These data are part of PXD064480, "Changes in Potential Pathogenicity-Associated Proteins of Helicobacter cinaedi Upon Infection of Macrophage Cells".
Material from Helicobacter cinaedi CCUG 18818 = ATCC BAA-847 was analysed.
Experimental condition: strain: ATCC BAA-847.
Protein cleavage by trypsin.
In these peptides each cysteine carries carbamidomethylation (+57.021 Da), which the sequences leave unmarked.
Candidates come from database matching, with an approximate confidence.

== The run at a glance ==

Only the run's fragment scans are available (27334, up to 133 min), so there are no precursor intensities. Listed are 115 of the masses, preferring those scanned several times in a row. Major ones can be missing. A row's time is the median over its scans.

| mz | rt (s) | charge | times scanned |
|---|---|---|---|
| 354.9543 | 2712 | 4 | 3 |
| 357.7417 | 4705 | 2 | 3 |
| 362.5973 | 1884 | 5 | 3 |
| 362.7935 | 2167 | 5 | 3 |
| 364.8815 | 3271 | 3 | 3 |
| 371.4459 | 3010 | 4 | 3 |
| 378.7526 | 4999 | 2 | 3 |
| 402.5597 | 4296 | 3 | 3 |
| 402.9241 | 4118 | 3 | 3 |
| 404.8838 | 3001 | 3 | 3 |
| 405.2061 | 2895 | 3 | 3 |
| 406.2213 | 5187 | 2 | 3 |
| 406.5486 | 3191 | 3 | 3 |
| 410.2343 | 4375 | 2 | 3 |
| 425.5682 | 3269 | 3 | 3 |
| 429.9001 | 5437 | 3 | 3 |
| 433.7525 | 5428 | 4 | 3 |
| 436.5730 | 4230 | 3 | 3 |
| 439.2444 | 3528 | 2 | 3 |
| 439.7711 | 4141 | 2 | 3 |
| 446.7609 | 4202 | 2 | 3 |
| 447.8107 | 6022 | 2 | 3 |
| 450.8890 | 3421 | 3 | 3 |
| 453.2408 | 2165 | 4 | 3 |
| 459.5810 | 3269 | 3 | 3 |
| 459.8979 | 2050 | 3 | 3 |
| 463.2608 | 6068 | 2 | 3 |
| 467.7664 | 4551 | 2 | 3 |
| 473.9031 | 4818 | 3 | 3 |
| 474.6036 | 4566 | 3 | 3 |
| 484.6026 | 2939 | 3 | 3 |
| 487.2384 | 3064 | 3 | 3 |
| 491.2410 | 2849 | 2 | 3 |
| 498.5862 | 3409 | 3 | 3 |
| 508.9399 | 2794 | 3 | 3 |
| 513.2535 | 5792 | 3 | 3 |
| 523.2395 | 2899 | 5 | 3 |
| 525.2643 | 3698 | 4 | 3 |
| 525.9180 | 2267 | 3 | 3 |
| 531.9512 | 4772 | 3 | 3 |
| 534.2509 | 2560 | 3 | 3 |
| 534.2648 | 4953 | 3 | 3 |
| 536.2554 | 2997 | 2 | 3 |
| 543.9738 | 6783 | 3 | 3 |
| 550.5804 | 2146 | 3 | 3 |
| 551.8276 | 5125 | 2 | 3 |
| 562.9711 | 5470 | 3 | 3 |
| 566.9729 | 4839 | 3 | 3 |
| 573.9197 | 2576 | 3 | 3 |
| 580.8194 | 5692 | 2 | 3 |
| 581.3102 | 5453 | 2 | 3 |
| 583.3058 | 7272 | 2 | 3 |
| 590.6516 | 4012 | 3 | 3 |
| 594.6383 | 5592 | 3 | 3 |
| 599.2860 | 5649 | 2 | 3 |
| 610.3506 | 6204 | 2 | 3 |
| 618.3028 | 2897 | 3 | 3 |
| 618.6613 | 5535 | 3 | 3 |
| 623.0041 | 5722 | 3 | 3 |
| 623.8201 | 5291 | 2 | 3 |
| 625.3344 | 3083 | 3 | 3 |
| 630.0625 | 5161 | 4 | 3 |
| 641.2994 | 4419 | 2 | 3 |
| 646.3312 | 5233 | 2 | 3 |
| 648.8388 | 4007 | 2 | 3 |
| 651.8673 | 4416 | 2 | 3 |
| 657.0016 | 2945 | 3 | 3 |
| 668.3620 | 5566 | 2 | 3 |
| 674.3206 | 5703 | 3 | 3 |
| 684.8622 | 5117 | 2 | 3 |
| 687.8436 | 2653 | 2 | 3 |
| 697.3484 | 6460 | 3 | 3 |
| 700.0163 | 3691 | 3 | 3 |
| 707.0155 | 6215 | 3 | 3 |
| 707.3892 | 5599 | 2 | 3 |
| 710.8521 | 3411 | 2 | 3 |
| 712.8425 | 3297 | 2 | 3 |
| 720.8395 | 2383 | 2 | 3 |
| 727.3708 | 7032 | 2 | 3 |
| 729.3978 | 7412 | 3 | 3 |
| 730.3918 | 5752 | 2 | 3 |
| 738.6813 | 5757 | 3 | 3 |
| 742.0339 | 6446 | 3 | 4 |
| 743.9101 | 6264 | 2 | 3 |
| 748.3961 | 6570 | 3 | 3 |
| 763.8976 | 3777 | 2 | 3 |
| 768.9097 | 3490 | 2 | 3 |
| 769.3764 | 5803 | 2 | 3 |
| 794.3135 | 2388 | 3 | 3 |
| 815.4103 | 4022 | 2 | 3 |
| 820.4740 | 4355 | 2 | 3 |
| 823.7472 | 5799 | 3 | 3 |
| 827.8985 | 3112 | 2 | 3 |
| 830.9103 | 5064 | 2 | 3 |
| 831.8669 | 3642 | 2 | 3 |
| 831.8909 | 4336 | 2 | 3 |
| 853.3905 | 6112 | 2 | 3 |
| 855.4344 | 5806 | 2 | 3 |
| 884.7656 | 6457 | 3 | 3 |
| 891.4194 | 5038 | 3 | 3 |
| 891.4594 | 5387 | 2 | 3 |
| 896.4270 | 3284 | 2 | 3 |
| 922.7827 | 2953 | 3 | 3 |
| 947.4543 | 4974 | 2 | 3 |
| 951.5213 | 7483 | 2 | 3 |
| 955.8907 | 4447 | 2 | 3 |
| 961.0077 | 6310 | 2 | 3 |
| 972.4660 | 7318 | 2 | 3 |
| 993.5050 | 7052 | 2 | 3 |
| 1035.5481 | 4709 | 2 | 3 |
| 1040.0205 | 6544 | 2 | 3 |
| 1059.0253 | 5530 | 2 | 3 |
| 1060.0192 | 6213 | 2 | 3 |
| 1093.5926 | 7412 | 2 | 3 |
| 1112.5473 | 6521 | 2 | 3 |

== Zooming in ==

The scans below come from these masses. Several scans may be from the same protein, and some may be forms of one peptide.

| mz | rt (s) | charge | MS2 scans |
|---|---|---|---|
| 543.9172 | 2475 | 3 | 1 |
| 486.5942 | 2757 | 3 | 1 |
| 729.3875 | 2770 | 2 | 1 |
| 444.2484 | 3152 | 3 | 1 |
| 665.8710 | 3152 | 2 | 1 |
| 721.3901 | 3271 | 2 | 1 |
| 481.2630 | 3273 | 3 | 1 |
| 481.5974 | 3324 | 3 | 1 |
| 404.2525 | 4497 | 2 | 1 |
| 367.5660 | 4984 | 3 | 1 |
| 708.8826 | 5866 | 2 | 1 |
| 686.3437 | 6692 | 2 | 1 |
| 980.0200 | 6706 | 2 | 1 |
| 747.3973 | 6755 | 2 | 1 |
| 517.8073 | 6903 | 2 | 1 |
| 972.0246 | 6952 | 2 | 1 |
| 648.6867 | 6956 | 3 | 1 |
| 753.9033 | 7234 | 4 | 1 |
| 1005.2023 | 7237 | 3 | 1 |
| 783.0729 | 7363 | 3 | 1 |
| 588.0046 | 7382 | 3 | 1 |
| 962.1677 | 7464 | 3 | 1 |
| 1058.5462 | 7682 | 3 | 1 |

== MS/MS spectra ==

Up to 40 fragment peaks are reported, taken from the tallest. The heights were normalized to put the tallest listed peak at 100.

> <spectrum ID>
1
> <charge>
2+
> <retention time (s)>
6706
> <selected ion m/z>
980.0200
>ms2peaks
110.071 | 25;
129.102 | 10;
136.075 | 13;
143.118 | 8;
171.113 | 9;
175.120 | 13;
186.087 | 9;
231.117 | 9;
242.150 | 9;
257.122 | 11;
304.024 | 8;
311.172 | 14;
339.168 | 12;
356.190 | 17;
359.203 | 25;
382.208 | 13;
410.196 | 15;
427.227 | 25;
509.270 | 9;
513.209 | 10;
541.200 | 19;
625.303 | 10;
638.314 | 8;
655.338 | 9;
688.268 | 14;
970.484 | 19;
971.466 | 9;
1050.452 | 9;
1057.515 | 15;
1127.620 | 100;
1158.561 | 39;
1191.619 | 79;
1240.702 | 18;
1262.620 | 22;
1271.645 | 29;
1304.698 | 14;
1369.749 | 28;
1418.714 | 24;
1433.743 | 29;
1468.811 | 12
Peak annotations: [(175.120, "y1 +R"), (359.203, "y3 +PS"), (1191.619, "y10"), (1304.698, "y11 +I"), (1433.743, "y12 +E"), (171.113, "b2 +AV"), (242.150, "b3 +A"), (356.190, "b4 +N"), (427.227, "b5 +A"), (655.338, "b7 +VE"), (1127.620, "y10-CH4SO"), (1240.702, "y11-CH4SO"), (1369.749, "y12-CH4SO"), (1468.811, "y13-CH4SO"), (339.168, "b4-NH3"), (509.270, "b6-NH3"), (638.314, "b7-NH3"), (143.118, "a2"), (257.122, "ANA internal"), (311.172, "NVP internal"), (136.075, "imm(Y)")]
Rank 1: AVANAVEIPVM[+15.9949]LYNVPSR (confident)
Protein: 4-hydroxy-tetrahydrodipicolinate synthase (dapA, A0AAI8MMT4)

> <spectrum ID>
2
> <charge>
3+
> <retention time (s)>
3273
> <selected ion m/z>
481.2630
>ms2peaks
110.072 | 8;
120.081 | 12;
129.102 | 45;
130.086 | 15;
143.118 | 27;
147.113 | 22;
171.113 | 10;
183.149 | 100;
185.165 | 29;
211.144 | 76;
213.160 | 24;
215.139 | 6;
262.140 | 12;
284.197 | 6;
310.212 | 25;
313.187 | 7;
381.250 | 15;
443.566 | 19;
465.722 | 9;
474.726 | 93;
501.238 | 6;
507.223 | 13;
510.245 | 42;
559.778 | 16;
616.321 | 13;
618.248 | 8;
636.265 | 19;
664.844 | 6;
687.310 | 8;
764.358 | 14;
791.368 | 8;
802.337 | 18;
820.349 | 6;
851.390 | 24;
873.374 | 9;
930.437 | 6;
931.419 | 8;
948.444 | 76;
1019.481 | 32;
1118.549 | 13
Peak annotations: [(147.113, "y1 +K"), (262.140, "y2 +D"), (507.223, "y4 +NM"), (636.265, "y5 +E"), (764.358, "y6 +K"), (851.390, "y7 +S"), (948.444, "y8 +P"), (474.726, "y8++"), (1019.481, "y9 +A"), (510.245, "y9++"), (1118.549, "y10 +V"), (559.778, "y10++"), (616.321, "y11++ +L"), (664.844, "y12++ +P"), (443.566, "y12+++"), (211.144, "b2 +LP"), (129.102, "y1-H2O"), (130.086, "y1-NH3"), (930.437, "y8-H2O"), (931.419, "y8-NH3"), (465.722, "y8-H2O++"), (501.238, "y9-H2O++"), (183.149, "a2"), (143.118, "VA-CO internal"), (171.113, "VA internal"), (185.165, "LV-CO internal"), (213.160, "LV internal"), (284.197, "LVA internal"), (310.212, "PLV internal"), (313.187, "PSK internal"), (381.250, "PLVA internal"), (687.310, "PSKENM internal")]
Rank 1: LPLVAPSKENMDK (confident)
Protein: 4-hydroxy-tetrahydrodipicolinate synthase (dapA, A0AAI8MMT4)

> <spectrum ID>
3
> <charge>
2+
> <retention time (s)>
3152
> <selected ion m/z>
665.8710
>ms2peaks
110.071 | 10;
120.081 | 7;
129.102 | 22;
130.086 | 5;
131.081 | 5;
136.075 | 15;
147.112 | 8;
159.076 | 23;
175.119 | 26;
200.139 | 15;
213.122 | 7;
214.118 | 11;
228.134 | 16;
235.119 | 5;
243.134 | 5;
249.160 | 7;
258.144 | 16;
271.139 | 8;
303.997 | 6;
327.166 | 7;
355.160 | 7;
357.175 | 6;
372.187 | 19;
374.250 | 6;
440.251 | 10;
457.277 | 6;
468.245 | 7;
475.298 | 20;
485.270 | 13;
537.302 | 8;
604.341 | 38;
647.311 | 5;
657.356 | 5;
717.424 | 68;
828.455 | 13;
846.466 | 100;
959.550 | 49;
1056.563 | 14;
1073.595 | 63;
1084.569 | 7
Peak annotations: [(175.119, "y1 +R"), (374.250, "y3 +AK"), (475.298, "y4 +T"), (604.341, "y5 +E"), (717.424, "y6 +I"), (846.466, "y7 +E"), (959.550, "y8 +L"), (1073.595, "y9 +N"), (537.302, "y9++"), (159.076, "b2 +TG"), (258.144, "b3 +V"), (372.187, "b4 +N"), (485.270, "b5 +L"), (828.455, "y7-H2O"), (1056.563, "y9-NH3"), (355.160, "b4-NH3"), (468.245, "b5-NH3"), (131.081, "a2"), (457.277, "a5"), (657.356, "prec-NH3++"), (200.139, "AK internal"), (214.118, "VN internal"), (228.134, "NL internal"), (243.134, "LE internal"), (271.139, "GVN internal"), (357.175, "NLE internal")]
Rank 1: TGVNLEIETAKR (confident)
Protein: 4-hydroxy-tetrahydrodipicolinate synthase (dapA, A0AAI8MMT4)

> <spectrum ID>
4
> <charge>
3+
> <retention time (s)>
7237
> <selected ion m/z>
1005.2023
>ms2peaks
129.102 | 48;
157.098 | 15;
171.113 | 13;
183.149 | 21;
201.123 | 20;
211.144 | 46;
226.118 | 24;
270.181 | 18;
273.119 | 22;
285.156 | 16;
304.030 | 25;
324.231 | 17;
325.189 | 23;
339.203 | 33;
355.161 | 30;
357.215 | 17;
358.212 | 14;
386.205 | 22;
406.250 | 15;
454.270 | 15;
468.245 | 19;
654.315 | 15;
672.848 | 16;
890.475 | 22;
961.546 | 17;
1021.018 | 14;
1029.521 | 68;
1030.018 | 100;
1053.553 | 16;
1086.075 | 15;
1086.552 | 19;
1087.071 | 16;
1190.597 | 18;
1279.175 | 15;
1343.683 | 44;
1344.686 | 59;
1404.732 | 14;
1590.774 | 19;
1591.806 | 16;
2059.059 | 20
Peak annotations: [(406.250, "y3 +MKK"), (890.475, "y8"), (1053.553, "y9 +Y"), (1190.597, "y10 +H"), (1404.732, "y12 +LT"), (1590.774, "y14 +AD"), (1029.521, "y18++"), (1086.075, "y19++ +L"), (157.098, "b2 +GV"), (270.181, "b3 +I"), (357.215, "b4 +S"), (1021.018, "y18-NH3++"), (339.203, "b4-H2O"), (129.102, "a2"), (273.119, "TGN internal"), (285.156, "GNL internal"), (324.231, "LLP internal"), (355.161, "PQE internal"), (386.205, "TGNL internal"), (468.245, "LPQE internal"), (654.315, "PQEIAD internal"), (1030.018, "y18++ M+1")]
Rank 1: GVISVTGNLLPQEIADLTHYALQGDMKK via the M+2 peak (likely); else GVISVTGN[+0.9840]LLPQEIADLTHYALQGDMKK via the M+1 peak (unlikely)
Protein: 4-hydroxy-tetrahydrodipicolinate synthase (dapA, A0AAI8MMT4)

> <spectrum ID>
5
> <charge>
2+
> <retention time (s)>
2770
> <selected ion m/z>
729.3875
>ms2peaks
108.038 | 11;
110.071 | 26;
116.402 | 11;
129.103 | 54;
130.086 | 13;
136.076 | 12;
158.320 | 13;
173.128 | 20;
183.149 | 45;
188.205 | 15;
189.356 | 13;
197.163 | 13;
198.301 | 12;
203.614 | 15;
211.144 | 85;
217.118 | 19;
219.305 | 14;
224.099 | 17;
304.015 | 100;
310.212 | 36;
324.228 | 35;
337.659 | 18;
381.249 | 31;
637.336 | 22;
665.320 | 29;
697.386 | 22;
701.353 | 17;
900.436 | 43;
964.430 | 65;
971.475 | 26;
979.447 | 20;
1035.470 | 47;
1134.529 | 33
Against scan 2, this peptide measures about 15.99 Da heavier. The peaks in common include that scan's b2. Moved by the same mass: scan 2's y8 to 964.430, y9 to 1035.470, y10 to 1134.529.
Peak annotations: [(964.430, "y8"), (1035.470, "y9 +A"), (1134.529, "y10 +V"), (211.144, "b2 +LP"), (324.228, "b3 +L"), (129.103, "y1-H2O"), (130.086, "y1-NH3"), (900.436, "y8-CH4SO"), (971.475, "y9-CH4SO"), (183.149, "a2"), (697.386, "prec-CH4SO++"), (310.212, "PLV internal"), (381.249, "PLVA internal")]
Rank 1: LPLVAPSKENM[+15.9949]DK (probable)
Protein: 4-hydroxy-tetrahydrodipicolinate synthase (dapA, A0AAI8MMT4)

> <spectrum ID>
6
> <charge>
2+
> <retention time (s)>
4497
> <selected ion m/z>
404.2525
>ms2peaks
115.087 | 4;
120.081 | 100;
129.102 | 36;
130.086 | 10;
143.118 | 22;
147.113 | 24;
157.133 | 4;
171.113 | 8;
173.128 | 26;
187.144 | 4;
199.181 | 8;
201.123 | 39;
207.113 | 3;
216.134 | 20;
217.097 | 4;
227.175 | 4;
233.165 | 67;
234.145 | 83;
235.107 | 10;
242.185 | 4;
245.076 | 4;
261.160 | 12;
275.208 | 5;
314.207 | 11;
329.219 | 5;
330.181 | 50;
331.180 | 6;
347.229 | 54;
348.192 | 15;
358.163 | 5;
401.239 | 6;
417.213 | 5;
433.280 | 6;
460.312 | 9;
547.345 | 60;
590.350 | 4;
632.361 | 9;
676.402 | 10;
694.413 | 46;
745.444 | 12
Peak annotations: [(147.113, "y1 +K"), (234.145, "y2 +S"), (347.229, "y3 +I"), (460.312, "y4 +I"), (547.345, "y5 +S"), (694.413, "y6 +F"), (261.160, "b2 +IF"), (348.192, "b3 +S"), (129.102, "y1-H2O"), (130.086, "y1-NH3"), (216.134, "y2-H2O"), (329.219, "y3-H2O"), (676.402, "y6-H2O"), (330.181, "b3-H2O"), (233.165, "a2"), (173.128, "SI-CO internal"), (199.181, "II-CO internal"), (201.123, "SI internal"), (207.113, "FS-CO internal"), (217.097, "FS-H2O internal"), (227.175, "II internal"), (235.107, "FS internal"), (314.207, "SII internal"), (401.239, "SIIS internal"), (120.081, "imm(F)")]
Rank 1: IFSIISK (confident)
Protein: Copper resistance protein CopD (HCBAA847_1281, A0AAI8MMT9)

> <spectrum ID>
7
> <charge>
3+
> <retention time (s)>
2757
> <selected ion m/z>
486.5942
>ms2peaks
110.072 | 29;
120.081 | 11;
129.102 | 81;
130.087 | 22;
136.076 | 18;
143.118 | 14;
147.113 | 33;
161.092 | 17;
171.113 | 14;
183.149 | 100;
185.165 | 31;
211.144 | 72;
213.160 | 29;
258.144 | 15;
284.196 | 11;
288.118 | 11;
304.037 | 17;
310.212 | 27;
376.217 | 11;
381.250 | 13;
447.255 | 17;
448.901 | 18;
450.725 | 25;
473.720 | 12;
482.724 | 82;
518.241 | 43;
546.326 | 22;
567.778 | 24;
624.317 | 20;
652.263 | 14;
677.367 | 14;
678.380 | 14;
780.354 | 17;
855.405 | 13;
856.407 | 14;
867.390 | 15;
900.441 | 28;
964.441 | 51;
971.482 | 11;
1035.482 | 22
Same neutral mass as scan 5, in a different charge state and at about the same time. The peaks in common include scan 5's b2, y8 and y9.
Peak annotations: [(147.113, "y1 +K"), (652.263, "y5"), (780.354, "y6 +K"), (867.390, "y7 +S"), (964.441, "y8 +P"), (482.724, "y8++"), (1035.482, "y9 +A"), (518.241, "y9++"), (567.778, "y10++ +V"), (624.317, "y11++ +L"), (448.901, "y12+++ +P"), (211.144, "b2 +LP"), (129.102, "y1-H2O"), (130.087, "y1-NH3"), (900.441, "y8-CH4SO"), (450.725, "y8-CH4SO++"), (473.720, "y8-H2O++"), (971.482, "y9-CH4SO"), (183.149, "a2"), (143.118, "VA-CO internal"), (171.113, "VA internal"), (185.165, "LV-CO internal"), (213.160, "LV internal"), (258.144, "KE internal"), (284.196, "LVA internal"), (310.212, "PLV internal"), (381.250, "PLVA internal")]
Rank 1: LPLVAPSKENM[+15.9949]DK (confident)
Protein: 4-hydroxy-tetrahydrodipicolinate synthase (dapA, A0AAI8MMT4)

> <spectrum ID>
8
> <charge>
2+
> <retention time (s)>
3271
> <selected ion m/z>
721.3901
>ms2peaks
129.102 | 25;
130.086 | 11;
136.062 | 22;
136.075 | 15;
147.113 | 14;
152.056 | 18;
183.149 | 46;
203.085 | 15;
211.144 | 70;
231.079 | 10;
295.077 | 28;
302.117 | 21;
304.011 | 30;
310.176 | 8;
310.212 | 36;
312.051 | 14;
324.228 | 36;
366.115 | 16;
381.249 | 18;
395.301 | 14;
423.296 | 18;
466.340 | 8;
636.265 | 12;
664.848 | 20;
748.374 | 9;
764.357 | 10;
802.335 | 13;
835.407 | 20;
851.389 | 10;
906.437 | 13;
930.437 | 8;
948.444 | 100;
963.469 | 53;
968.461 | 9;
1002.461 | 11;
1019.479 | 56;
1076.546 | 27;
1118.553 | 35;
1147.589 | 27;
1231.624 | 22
Same neutral mass as scan 2, at another charge and at about the same time. Shared peaks include scan 2's y1, y5, y6, y7, y8, y9, y10 and y12++.
Peak annotations: [(147.113, "y1 +K"), (636.265, "y5"), (764.357, "y6 +K"), (851.389, "y7 +S"), (948.444, "y8 +P"), (1019.479, "y9 +A"), (1118.553, "y10 +V"), (1231.624, "y11 +L"), (664.848, "y12++ +P"), (211.144, "b2 +LP"), (324.228, "b3 +L"), (423.296, "b4 +V"), (129.102, "y1-H2O"), (130.086, "y1-NH3"), (930.437, "y8-H2O"), (1002.461, "y9-NH3"), (183.149, "a2"), (395.301, "a4"), (310.212, "PLV internal"), (381.249, "PLVA internal")]
Rank 1: LPLVAPSKENMDK (confident)
Protein: 4-hydroxy-tetrahydrodipicolinate synthase (dapA, A0AAI8MMT4)
Looks chimeric with: M[+15.9949]M[+15.9949]ALGASGVQMGTR/2 at m/z 721.33, with b2 295.077, b3 366.115, y7 748.374, y8 835.407, y10 963.469, y11 1076.546, y12 1147.589

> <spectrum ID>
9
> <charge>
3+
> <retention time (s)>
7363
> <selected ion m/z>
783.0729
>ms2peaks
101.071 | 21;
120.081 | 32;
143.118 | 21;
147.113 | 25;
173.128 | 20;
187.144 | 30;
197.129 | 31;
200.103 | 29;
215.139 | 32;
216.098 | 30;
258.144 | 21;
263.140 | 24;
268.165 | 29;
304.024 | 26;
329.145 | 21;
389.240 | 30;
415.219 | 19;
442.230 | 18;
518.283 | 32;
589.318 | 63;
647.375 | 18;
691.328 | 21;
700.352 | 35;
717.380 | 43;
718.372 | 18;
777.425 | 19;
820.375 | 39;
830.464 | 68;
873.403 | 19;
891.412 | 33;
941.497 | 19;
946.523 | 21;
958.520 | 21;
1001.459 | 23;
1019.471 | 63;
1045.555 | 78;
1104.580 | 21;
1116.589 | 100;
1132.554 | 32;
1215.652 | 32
Peak annotations: no assignments
Rank 1: no reliable match

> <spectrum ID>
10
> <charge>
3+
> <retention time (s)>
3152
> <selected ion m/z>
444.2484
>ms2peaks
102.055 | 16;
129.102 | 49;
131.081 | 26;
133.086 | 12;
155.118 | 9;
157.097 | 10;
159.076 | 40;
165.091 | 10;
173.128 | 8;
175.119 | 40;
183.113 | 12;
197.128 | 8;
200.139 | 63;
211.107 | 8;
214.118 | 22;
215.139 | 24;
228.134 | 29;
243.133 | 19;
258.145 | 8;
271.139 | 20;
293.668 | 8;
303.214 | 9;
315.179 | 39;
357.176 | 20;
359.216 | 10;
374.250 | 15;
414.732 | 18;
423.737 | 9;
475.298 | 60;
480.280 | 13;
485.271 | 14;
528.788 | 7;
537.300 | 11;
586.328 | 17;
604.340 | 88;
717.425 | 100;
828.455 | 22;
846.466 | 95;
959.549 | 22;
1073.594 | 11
The same neutral mass as scan 3, at another charge and at about the same time. Recurring here: scan 3's y3, y4, y5, y6, y7, y8, y9 and y9++.
Peak annotations: [(175.119, "y1 +R"), (303.214, "y2 +K"), (374.250, "y3 +A"), (475.298, "y4 +T"), (604.340, "y5 +E"), (717.425, "y6 +I"), (359.216, "y6++"), (846.466, "y7 +E"), (423.737, "y7++"), (959.549, "y8 +L"), (480.280, "y8++"), (1073.594, "y9 +N"), (537.300, "y9++"), (159.076, "b2 +TG"), (258.145, "b3 +V"), (485.271, "b5 +NL"), (586.328, "y5-H2O"), (293.668, "y5-H2O++"), (828.455, "y7-H2O"), (414.732, "y7-H2O++"), (528.788, "y9-NH3++"), (131.081, "a2"), (129.102, "GV-CO internal"), (157.097, "GV internal"), (200.139, "AK internal"), (214.118, "VN internal"), (215.139, "LE-CO internal"), (228.134, "NL internal"), (243.133, "LE internal"), (271.139, "GVN internal"), (357.176, "NLE internal"), (102.055, "imm(E)")]
Rank 1: TGVNLEIETAKR (confident)
Protein: 4-hydroxy-tetrahydrodipicolinate synthase (dapA, A0AAI8MMT4)

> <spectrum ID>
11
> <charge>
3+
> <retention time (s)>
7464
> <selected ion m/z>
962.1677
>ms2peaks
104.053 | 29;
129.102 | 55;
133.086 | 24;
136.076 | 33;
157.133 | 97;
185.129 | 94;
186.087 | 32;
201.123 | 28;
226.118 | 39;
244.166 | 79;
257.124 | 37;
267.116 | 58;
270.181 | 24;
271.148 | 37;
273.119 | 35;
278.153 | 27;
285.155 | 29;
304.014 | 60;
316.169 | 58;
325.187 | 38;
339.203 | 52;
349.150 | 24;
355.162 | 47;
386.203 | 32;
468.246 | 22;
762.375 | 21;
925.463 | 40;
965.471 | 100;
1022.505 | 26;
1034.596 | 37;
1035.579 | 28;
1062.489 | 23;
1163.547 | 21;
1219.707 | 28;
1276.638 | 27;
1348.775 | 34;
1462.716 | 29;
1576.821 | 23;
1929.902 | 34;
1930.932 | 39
Peak annotations: [(278.153, "y2 +MK"), (762.375, "y7"), (925.463, "y8 +Y"), (1062.489, "y9 +H"), (1163.547, "y10 +T"), (1276.638, "y11 +L"), (1462.716, "y13 +AD"), (1929.902, "y17"), (965.471, "y17++"), (270.181, "b3 +GVI"), (339.203, "b4-H2O"), (1034.596, "b11-NH3"), (129.102, "a2"), (273.119, "TGN internal"), (285.155, "GNL internal"), (355.162, "PQE internal"), (386.203, "TGNL internal"), (468.246, "LPQE internal"), (104.053, "imm(M)"), (136.076, "imm(Y)")]
Rank 1: GVISVTGNLLPQEIADLTHYALQGDMK via the M+1 peak (likely); else GVISVTGN[+0.9840]LLPQEIADLTHYALQGDMK (unlikely); else GVISVTGNLLPQ[+0.9840]EIADLTHYALQGDMK (unlikely)
Protein: 4-hydroxy-tetrahydrodipicolinate synthase (dapA, A0AAI8MMT4)

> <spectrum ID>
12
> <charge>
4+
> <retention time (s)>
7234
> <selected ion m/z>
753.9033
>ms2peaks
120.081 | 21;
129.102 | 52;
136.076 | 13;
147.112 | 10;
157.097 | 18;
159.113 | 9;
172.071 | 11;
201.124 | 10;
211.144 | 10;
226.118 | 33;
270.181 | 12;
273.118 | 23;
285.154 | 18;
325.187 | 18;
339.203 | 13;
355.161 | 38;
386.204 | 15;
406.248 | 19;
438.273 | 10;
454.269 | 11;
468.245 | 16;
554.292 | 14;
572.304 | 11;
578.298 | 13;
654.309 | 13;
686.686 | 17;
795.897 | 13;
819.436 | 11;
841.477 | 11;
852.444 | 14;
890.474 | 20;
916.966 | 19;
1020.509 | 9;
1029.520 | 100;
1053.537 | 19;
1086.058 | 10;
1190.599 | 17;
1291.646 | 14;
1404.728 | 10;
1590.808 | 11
Peak annotations: [(147.112, "y1 +K"), (406.248, "y3 +MK"), (578.298, "y5 +GD"), (819.436, "y7 +LQ"), (890.474, "y8 +A"), (1053.537, "y9 +Y"), (1190.599, "y10 +H"), (1291.646, "y11 +T"), (1404.728, "y12 +L"), (1590.808, "y14 +AD"), (795.897, "y14++"), (852.444, "y15++ +I"), (916.966, "y16++ +E"), (1029.520, "y18++ +PQ"), (686.686, "y18+++"), (1086.058, "y19++ +L"), (157.097, "b2 +GV"), (270.181, "b3 +I"), (841.477, "b9"), (1020.509, "y18-H2O++"), (339.203, "b4-H2O"), (438.273, "b5-H2O"), (129.102, "a2"), (172.071, "GN internal"), (201.124, "IS internal"), (211.144, "LP internal"), (226.118, "PQ internal"), (273.118, "TGN internal"), (285.154, "GNL internal"), (355.161, "PQE internal"), (386.204, "TGNL internal"), (468.245, "LPQE internal"), (654.309, "PQEIAD internal"), (136.076, "imm(Y)")]
Rank 1: GVISVTGNLLPQEIADLTHYALQGDMKK via the M+1 peak (confident)
Protein: 4-hydroxy-tetrahydrodipicolinate synthase (dapA, A0AAI8MMT4)

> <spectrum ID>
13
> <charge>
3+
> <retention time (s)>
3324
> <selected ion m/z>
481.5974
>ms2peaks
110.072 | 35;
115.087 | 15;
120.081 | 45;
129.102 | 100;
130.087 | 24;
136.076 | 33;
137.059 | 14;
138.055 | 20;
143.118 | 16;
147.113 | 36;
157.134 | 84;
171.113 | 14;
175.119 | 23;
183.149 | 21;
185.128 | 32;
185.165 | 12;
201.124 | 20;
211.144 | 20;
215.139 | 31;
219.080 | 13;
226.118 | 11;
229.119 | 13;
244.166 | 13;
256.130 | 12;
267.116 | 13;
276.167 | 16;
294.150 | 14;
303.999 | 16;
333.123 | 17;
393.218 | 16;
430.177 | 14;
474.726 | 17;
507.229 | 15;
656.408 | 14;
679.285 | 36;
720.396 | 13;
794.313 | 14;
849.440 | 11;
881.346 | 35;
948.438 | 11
Peak annotations: [(147.113, "y1 +K"), (948.438, "y8"), (474.726, "y8++"), (211.144, "b2 +LP"), (129.102, "y1-H2O"), (130.087, "y1-NH3"), (183.149, "a2")]
Rank 1: LPLVAPSKENMDK via the M+1 peak (probable)
Protein: 4-hydroxy-tetrahydrodipicolinate synthase (dapA, A0AAI8MMT4)

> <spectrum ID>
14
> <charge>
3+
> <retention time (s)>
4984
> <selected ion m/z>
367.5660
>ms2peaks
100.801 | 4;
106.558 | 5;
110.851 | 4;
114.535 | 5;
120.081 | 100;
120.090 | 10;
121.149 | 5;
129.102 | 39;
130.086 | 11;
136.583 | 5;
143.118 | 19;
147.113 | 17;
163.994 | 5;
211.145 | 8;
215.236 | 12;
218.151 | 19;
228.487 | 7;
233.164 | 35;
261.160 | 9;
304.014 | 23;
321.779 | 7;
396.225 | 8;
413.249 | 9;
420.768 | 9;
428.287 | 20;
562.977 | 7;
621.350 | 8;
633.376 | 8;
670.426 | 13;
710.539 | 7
Peak annotations: [(147.113, "y1 +K"), (218.151, "y2 +A"), (428.287, "y4 +PL"), (670.426, "y6 +KN"), (420.768, "y8++ +GL"), (261.160, "b2 +FL"), (129.102, "y1-H2O"), (130.086, "y1-NH3"), (233.164, "a2"), (211.145, "PL internal"), (396.225, "NPLA internal"), (413.249, "GLKN internal"), (120.081, "imm(F)")]
Rank 1: FLGLKNPLAK (confident)
Protein: Copper resistance protein CopD (HCBAA847_1281, A0AAI8MMT9)

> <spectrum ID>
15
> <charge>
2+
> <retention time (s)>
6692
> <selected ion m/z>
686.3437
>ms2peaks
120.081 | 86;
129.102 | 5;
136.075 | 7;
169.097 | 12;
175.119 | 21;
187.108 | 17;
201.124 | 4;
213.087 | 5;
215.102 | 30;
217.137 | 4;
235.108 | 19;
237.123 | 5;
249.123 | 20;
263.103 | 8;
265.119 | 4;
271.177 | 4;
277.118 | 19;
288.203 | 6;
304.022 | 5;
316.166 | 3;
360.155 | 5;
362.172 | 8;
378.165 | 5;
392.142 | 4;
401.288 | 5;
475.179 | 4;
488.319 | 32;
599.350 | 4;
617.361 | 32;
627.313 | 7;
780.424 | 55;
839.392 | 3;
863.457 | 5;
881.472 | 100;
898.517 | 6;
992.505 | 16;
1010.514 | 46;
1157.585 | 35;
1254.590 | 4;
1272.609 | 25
Peak annotations: [(175.119, "y1 +R"), (288.203, "y2 +I"), (401.288, "y3 +L"), (488.319, "y4 +S"), (617.361, "y5 +E"), (780.424, "y6 +Y"), (881.472, "y7 +T"), (1010.514, "y8 +E"), (1157.585, "y9 +F"), (1272.609, "y10 +D"), (215.102, "b2 +VD"), (362.172, "b3 +F"), (271.177, "y2-NH3"), (599.350, "y5-H2O"), (863.457, "y7-H2O"), (992.505, "y8-H2O"), (1254.590, "y10-H2O"), (187.108, "a2"), (201.124, "SL internal"), (235.108, "DF-CO internal"), (237.123, "TY-CO internal"), (249.123, "FE-CO internal"), (263.103, "DF internal"), (265.119, "TY internal"), (277.118, "FE internal"), (360.155, "FET-H2O internal"), (378.165, "FET internal"), (392.142, "DFE internal"), (120.081, "imm(F)"), (136.075, "imm(Y)")]
Rank 1: VDFETYESLIR (confident)
Protein: 4-hydroxy-tetrahydrodipicolinate synthase (dapA, A0AAI8MMT4)

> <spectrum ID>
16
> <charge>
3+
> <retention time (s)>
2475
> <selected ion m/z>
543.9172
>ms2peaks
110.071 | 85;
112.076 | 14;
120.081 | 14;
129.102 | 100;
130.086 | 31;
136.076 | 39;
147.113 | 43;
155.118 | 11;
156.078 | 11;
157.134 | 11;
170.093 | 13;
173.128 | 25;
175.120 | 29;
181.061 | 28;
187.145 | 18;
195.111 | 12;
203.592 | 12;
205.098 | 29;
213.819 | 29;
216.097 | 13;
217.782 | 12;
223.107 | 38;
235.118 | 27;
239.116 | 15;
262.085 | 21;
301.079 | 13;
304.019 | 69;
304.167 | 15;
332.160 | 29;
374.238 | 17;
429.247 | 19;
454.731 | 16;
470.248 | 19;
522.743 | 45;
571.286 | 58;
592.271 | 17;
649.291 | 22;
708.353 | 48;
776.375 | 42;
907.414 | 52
Peak annotations: no assignments
Rank 1: no confident match

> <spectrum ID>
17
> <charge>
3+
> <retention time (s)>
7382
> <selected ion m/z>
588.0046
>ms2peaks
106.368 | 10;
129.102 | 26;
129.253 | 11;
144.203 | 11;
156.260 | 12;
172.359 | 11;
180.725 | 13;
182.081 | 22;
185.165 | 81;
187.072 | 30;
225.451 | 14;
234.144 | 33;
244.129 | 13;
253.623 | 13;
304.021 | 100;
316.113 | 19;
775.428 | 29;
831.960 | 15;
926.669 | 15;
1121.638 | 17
Peak annotations: [(234.144, "y2 +SK"), (1121.638, "y10"), (775.428, "y14++"), (831.960, "y15++ +L"), (129.102, "y1-H2O"), (185.165, "a2"), (316.113, "GEE internal")]
Rank 1: VLGEELADKIFSIISK (probable)
Protein: Copper resistance protein CopD (HCBAA847_1281, A0AAI8MMT9)

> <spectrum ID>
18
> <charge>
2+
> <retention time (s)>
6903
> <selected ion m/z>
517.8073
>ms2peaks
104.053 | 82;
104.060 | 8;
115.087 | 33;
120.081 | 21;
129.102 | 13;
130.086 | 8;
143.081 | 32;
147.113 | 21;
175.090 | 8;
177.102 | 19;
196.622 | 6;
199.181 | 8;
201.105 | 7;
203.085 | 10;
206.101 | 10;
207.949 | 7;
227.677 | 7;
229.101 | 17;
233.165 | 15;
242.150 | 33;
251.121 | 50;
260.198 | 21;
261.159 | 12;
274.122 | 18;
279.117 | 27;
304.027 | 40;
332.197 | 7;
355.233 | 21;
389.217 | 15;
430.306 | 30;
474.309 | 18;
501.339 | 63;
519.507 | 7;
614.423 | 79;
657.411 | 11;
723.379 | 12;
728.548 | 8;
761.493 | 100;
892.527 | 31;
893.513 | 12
Peak annotations: [(147.113, "y1 +K"), (260.198, "y2 +L"), (430.306, "y4 +GL"), (501.339, "y5 +A"), (614.423, "y6 +L"), (761.493, "y7 +F"), (892.527, "y8 +M"), (143.081, "b2 +AA"), (274.122, "b3 +M"), (129.102, "y1-H2O"), (130.086, "y1-NH3"), (115.087, "a2"), (175.090, "AM-CO internal"), (203.085, "AM internal"), (233.165, "FL-CO internal"), (242.150, "LAG internal"), (251.121, "MF-CO internal"), (261.159, "FL internal"), (279.117, "MF internal"), (332.197, "FLA internal"), (355.233, "LAGL internal"), (389.217, "FLAG internal"), (104.053, "imm(M)"), (120.081, "imm(F)")]
Rank 1: AAMFLAGLLK (confident)
Protein: 4-hydroxy-tetrahydrodipicolinate synthase (dapA, A0AAI8MMT4)

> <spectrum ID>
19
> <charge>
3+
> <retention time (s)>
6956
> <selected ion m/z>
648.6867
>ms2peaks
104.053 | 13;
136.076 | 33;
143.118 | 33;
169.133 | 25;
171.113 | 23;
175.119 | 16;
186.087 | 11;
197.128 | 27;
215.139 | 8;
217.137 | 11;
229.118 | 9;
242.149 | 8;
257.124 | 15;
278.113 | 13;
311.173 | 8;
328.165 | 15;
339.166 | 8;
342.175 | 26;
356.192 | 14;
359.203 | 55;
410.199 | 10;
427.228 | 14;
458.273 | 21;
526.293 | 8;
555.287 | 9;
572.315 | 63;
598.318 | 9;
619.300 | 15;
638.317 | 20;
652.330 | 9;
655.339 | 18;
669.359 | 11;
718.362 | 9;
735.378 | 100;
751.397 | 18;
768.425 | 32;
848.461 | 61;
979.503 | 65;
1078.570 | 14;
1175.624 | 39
Peak annotations: [(175.119, "y1 +R"), (359.203, "y3 +PS"), (458.273, "y4 +V"), (572.315, "y5 +N"), (735.378, "y6 +Y"), (848.461, "y7 +L"), (979.503, "y8 +M"), (1078.570, "y9 +V"), (1175.624, "y10 +P"), (171.113, "b2 +AV"), (242.149, "b3 +A"), (356.192, "b4 +N"), (427.228, "b5 +A"), (526.293, "b6 +V"), (655.339, "b7 +E"), (768.425, "b8 +I"), (342.175, "y3-NH3"), (555.287, "y5-NH3"), (339.166, "b4-NH3"), (410.199, "b5-NH3"), (638.317, "b7-NH3"), (751.397, "b8-NH3"), (143.118, "a2"), (169.133, "PV-CO internal"), (186.087, "AN internal"), (197.128, "PV internal"), (229.118, "VE internal"), (257.124, "ANA internal"), (278.113, "YN internal"), (311.173, "NVP internal"), (718.362, "PVMLYN internal"), (104.053, "imm(M)"), (136.076, "imm(Y)")]
Rank 1: AVANAVEIPVMLYNVPSR via the M+1 peak (confident)
Protein: 4-hydroxy-tetrahydrodipicolinate synthase (dapA, A0AAI8MMT4)

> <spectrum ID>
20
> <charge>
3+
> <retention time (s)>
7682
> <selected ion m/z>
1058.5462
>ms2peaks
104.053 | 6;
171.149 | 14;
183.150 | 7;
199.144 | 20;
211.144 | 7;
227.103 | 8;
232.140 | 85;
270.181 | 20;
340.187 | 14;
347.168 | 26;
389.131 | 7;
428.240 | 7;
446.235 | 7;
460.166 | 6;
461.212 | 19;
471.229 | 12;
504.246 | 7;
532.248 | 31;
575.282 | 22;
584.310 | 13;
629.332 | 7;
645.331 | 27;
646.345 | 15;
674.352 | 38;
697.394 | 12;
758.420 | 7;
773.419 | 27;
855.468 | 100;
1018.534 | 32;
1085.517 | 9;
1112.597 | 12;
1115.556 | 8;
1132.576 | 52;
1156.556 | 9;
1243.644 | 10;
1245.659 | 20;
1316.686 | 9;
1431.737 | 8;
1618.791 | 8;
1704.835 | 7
Peak annotations: [(232.140, "y2 +GR"), (347.168, "y3 +N[+0.9840]"), (461.212, "y4 +N"), (532.248, "y5 +A"), (645.331, "y6 +L"), (758.420, "y7 +I"), (855.468, "y8 +P"), (428.240, "y8++"), (1018.534, "y9 +Y"), (1132.576, "y10 +N"), (1245.659, "y11 +I"), (1316.686, "y12 +A"), (1431.737, "y13 +D"), (1704.835, "y16 +SGE"), (199.144, "b2 +VV"), (270.181, "b3 +A"), (674.352, "b7"), (773.419, "b8 +V"), (1112.597, "b11 +PEL"), (1243.644, "b12 +M"), (1115.556, "y10-NH3"), (171.149, "a2"), (183.150, "PI-CO internal"), (211.144, "PI internal"), (227.103, "PE internal"), (340.187, "PEL internal"), (389.131, "SGED internal"), (471.229, "PELM internal"), (584.310, "PELML internal"), (697.394, "PELMLL internal"), (104.053, "imm(M)")]
Rank 1: VVAFGAEVPELMLLSGEDAINYPILANN[+0.9840]GR (confident)
Protein: 4-hydroxy-tetrahydrodipicolinate synthase (dapA, A0AAI8MMT4)

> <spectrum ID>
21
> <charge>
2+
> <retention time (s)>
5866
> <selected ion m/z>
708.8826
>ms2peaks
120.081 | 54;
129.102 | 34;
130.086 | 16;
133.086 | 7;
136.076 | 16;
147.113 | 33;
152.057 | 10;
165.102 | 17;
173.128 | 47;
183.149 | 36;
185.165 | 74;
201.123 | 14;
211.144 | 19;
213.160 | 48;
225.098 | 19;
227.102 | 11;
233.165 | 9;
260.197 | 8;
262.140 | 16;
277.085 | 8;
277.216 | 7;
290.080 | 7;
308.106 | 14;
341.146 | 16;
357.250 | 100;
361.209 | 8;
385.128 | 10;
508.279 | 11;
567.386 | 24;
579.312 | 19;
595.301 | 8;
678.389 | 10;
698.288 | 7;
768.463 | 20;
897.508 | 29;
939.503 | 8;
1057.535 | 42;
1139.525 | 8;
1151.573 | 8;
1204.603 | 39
Peak annotations: [(147.113, "y1 +K"), (260.197, "y2 +I"), (357.250, "y3 +P"), (567.386, "y5 +PI"), (768.463, "y7 +SN"), (897.508, "y8 +E"), (1057.535, "y9 +C"), (1204.603, "y10 +F"), (213.160, "b2 +VL"), (129.102, "y1-H2O"), (130.086, "y1-NH3"), (185.165, "a2"), (183.149, "PI-CO internal"), (211.144, "PI internal"), (290.080, "CE internal"), (308.106, "FC internal"), (120.081, "imm(F)")]
Rank 1: VLFCESNPIPIK (confident)
Protein: 4-hydroxy-tetrahydrodipicolinate synthase (dapA, A0AAI8MMT4)

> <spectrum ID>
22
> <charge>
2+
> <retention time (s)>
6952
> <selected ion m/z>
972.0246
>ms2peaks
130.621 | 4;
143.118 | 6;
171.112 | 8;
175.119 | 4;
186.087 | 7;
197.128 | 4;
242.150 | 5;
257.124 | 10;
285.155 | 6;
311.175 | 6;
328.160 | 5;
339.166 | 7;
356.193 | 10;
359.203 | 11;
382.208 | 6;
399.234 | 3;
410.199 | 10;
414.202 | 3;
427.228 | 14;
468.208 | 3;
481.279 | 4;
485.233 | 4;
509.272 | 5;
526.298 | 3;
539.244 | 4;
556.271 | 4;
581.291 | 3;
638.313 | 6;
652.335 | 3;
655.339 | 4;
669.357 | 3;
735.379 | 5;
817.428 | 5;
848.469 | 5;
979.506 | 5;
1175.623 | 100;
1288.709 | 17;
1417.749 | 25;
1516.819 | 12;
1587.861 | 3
Compared with scan 1, the neutral mass is about 15.99 Da lighter. Recurring here: scan 1's b2, b3, b4, b5, b7, y1 and y3. Moved by the same mass: that scan's y10 to 1175.623, y11 to 1288.709, y12 to 1417.749.
Peak annotations: [(175.119, "y1 +R"), (359.203, "y3 +PS"), (735.379, "y6 +YNV"), (848.469, "y7 +L"), (979.506, "y8 +M"), (1175.623, "y10 +PV"), (1288.709, "y11 +I"), (1417.749, "y12 +E"), (1516.819, "y13 +V"), (1587.861, "y14 +A"), (171.112, "b2 +AV"), (242.150, "b3 +A"), (356.193, "b4 +N"), (427.228, "b5 +A"), (526.298, "b6 +V"), (655.339, "b7 +E"), (339.166, "b4-NH3"), (410.199, "b5-NH3"), (509.272, "b6-NH3"), (638.313, "b7-NH3"), (143.118, "a2"), (399.234, "a5"), (186.087, "AN internal"), (197.128, "PV internal"), (257.124, "ANA internal"), (285.155, "VAN internal")]
Rank 1: AVANAVEIPVMLYNVPSR (confident)
Protein: 4-hydroxy-tetrahydrodipicolinate synthase (dapA, A0AAI8MMT4)

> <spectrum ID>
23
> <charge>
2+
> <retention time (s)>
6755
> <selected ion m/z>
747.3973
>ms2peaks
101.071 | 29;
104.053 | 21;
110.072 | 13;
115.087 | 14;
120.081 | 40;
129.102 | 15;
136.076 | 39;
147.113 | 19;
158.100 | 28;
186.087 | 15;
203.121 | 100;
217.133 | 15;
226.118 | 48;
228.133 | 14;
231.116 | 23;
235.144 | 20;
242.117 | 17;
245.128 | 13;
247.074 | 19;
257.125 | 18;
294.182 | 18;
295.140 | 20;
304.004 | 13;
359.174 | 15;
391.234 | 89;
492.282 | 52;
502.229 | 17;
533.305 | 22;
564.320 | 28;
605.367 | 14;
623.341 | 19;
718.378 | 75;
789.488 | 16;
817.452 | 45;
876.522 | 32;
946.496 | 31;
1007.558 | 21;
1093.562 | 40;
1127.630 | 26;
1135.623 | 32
Peak annotations: [(147.113, "y1 +K"), (294.182, "y2 +F"), (391.234, "y3 +P"), (492.282, "y4 +T"), (605.367, "y5 +I"), (789.488, "y7 +AL"), (876.522, "y8 +S"), (1007.558, "y9 +M"), (1135.623, "y11 +GA"), (231.116, "b2 +MV"), (359.174, "b3 +Q"), (129.102, "y1-H2O"), (623.341, "y12-H2O++"), (203.121, "a2"), (186.087, "QG internal"), (217.133, "PF-CO internal"), (228.133, "VQ internal"), (245.128, "PF internal"), (257.125, "QGA internal"), (101.071, "imm(Q)"), (104.053, "imm(M)"), (120.081, "imm(F)")]
Rank 1: MVQGAMSALITPFK (confident)
Protein: 4-hydroxy-tetrahydrodipicolinate synthase (dapA, A0AAI8MMT4)

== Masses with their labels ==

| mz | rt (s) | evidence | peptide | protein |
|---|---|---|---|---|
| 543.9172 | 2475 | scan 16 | unassigned | - |
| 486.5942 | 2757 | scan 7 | LPLVAPSKENM[+15.9949]DK | dapA |
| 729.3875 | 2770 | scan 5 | LPLVAPSKENM[+15.9949]DK | dapA |
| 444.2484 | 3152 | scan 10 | TGVNLEIETAKR | dapA |
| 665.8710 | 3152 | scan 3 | TGVNLEIETAKR | dapA |
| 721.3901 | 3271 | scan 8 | LPLVAPSKENMDK | dapA |
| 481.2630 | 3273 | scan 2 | LPLVAPSKENMDK | dapA |
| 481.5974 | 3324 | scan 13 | LPLVAPSKENMDK via the M+1 peak | dapA |
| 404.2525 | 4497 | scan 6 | IFSIISK | Copper resistance protein CopD (A0AAI8MMT9) |
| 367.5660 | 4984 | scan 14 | FLGLKNPLAK | Copper resistance protein CopD (A0AAI8MMT9) |
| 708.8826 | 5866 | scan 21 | VLFCESNPIPIK | dapA |
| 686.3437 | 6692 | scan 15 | VDFETYESLIR | dapA |
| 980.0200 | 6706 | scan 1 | AVANAVEIPVM[+15.9949]LYNVPSR | dapA |
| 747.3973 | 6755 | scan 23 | MVQGAMSALITPFK | dapA |
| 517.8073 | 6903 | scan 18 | AAMFLAGLLK | dapA |
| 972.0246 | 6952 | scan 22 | AVANAVEIPVMLYNVPSR | dapA |
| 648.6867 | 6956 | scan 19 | AVANAVEIPVMLYNVPSR via the M+1 peak | dapA |
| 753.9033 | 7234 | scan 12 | GVISVTGNLLPQEIADLTHYALQGDMKK via the M+1 peak | dapA |
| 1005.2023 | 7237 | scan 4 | GVISVTGNLLPQEIADLTHYALQGDMKK via the M+2 peak (uncertain) | dapA |
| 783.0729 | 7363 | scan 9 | unassigned | - |
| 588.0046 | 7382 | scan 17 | VLGEELADKIFSIISK | Copper resistance protein CopD (A0AAI8MMT9) |
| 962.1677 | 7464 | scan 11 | GVISVTGNLLPQEIADLTHYALQGDMK via the M+1 peak (uncertain) | dapA |
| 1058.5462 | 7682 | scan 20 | VVAFGAEVPELMLLSGEDAINYPILANN[+0.9840]GR | dapA |

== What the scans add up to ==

- Scans 1, 2, 3, 4, 5, 7, 8, 10, 11, 12, 13, 15, 18, 19, 20, 21, 22 and 23: 10 peptides of 4-hydroxy-tetrahydrodipicolinate synthase (dapA, A0AAI8MMT4). These scans cover residues 1-14, 18-28, 121-150, 171-228, 242-263 and 269-281 of its 293 residues.
- Scans 6, 14 and 17: 3 peptides of Copper resistance protein CopD (HCBAA847_1281, A0AAI8MMT9). These scans cover residues 36-51 and 113-122 of its 145 residues.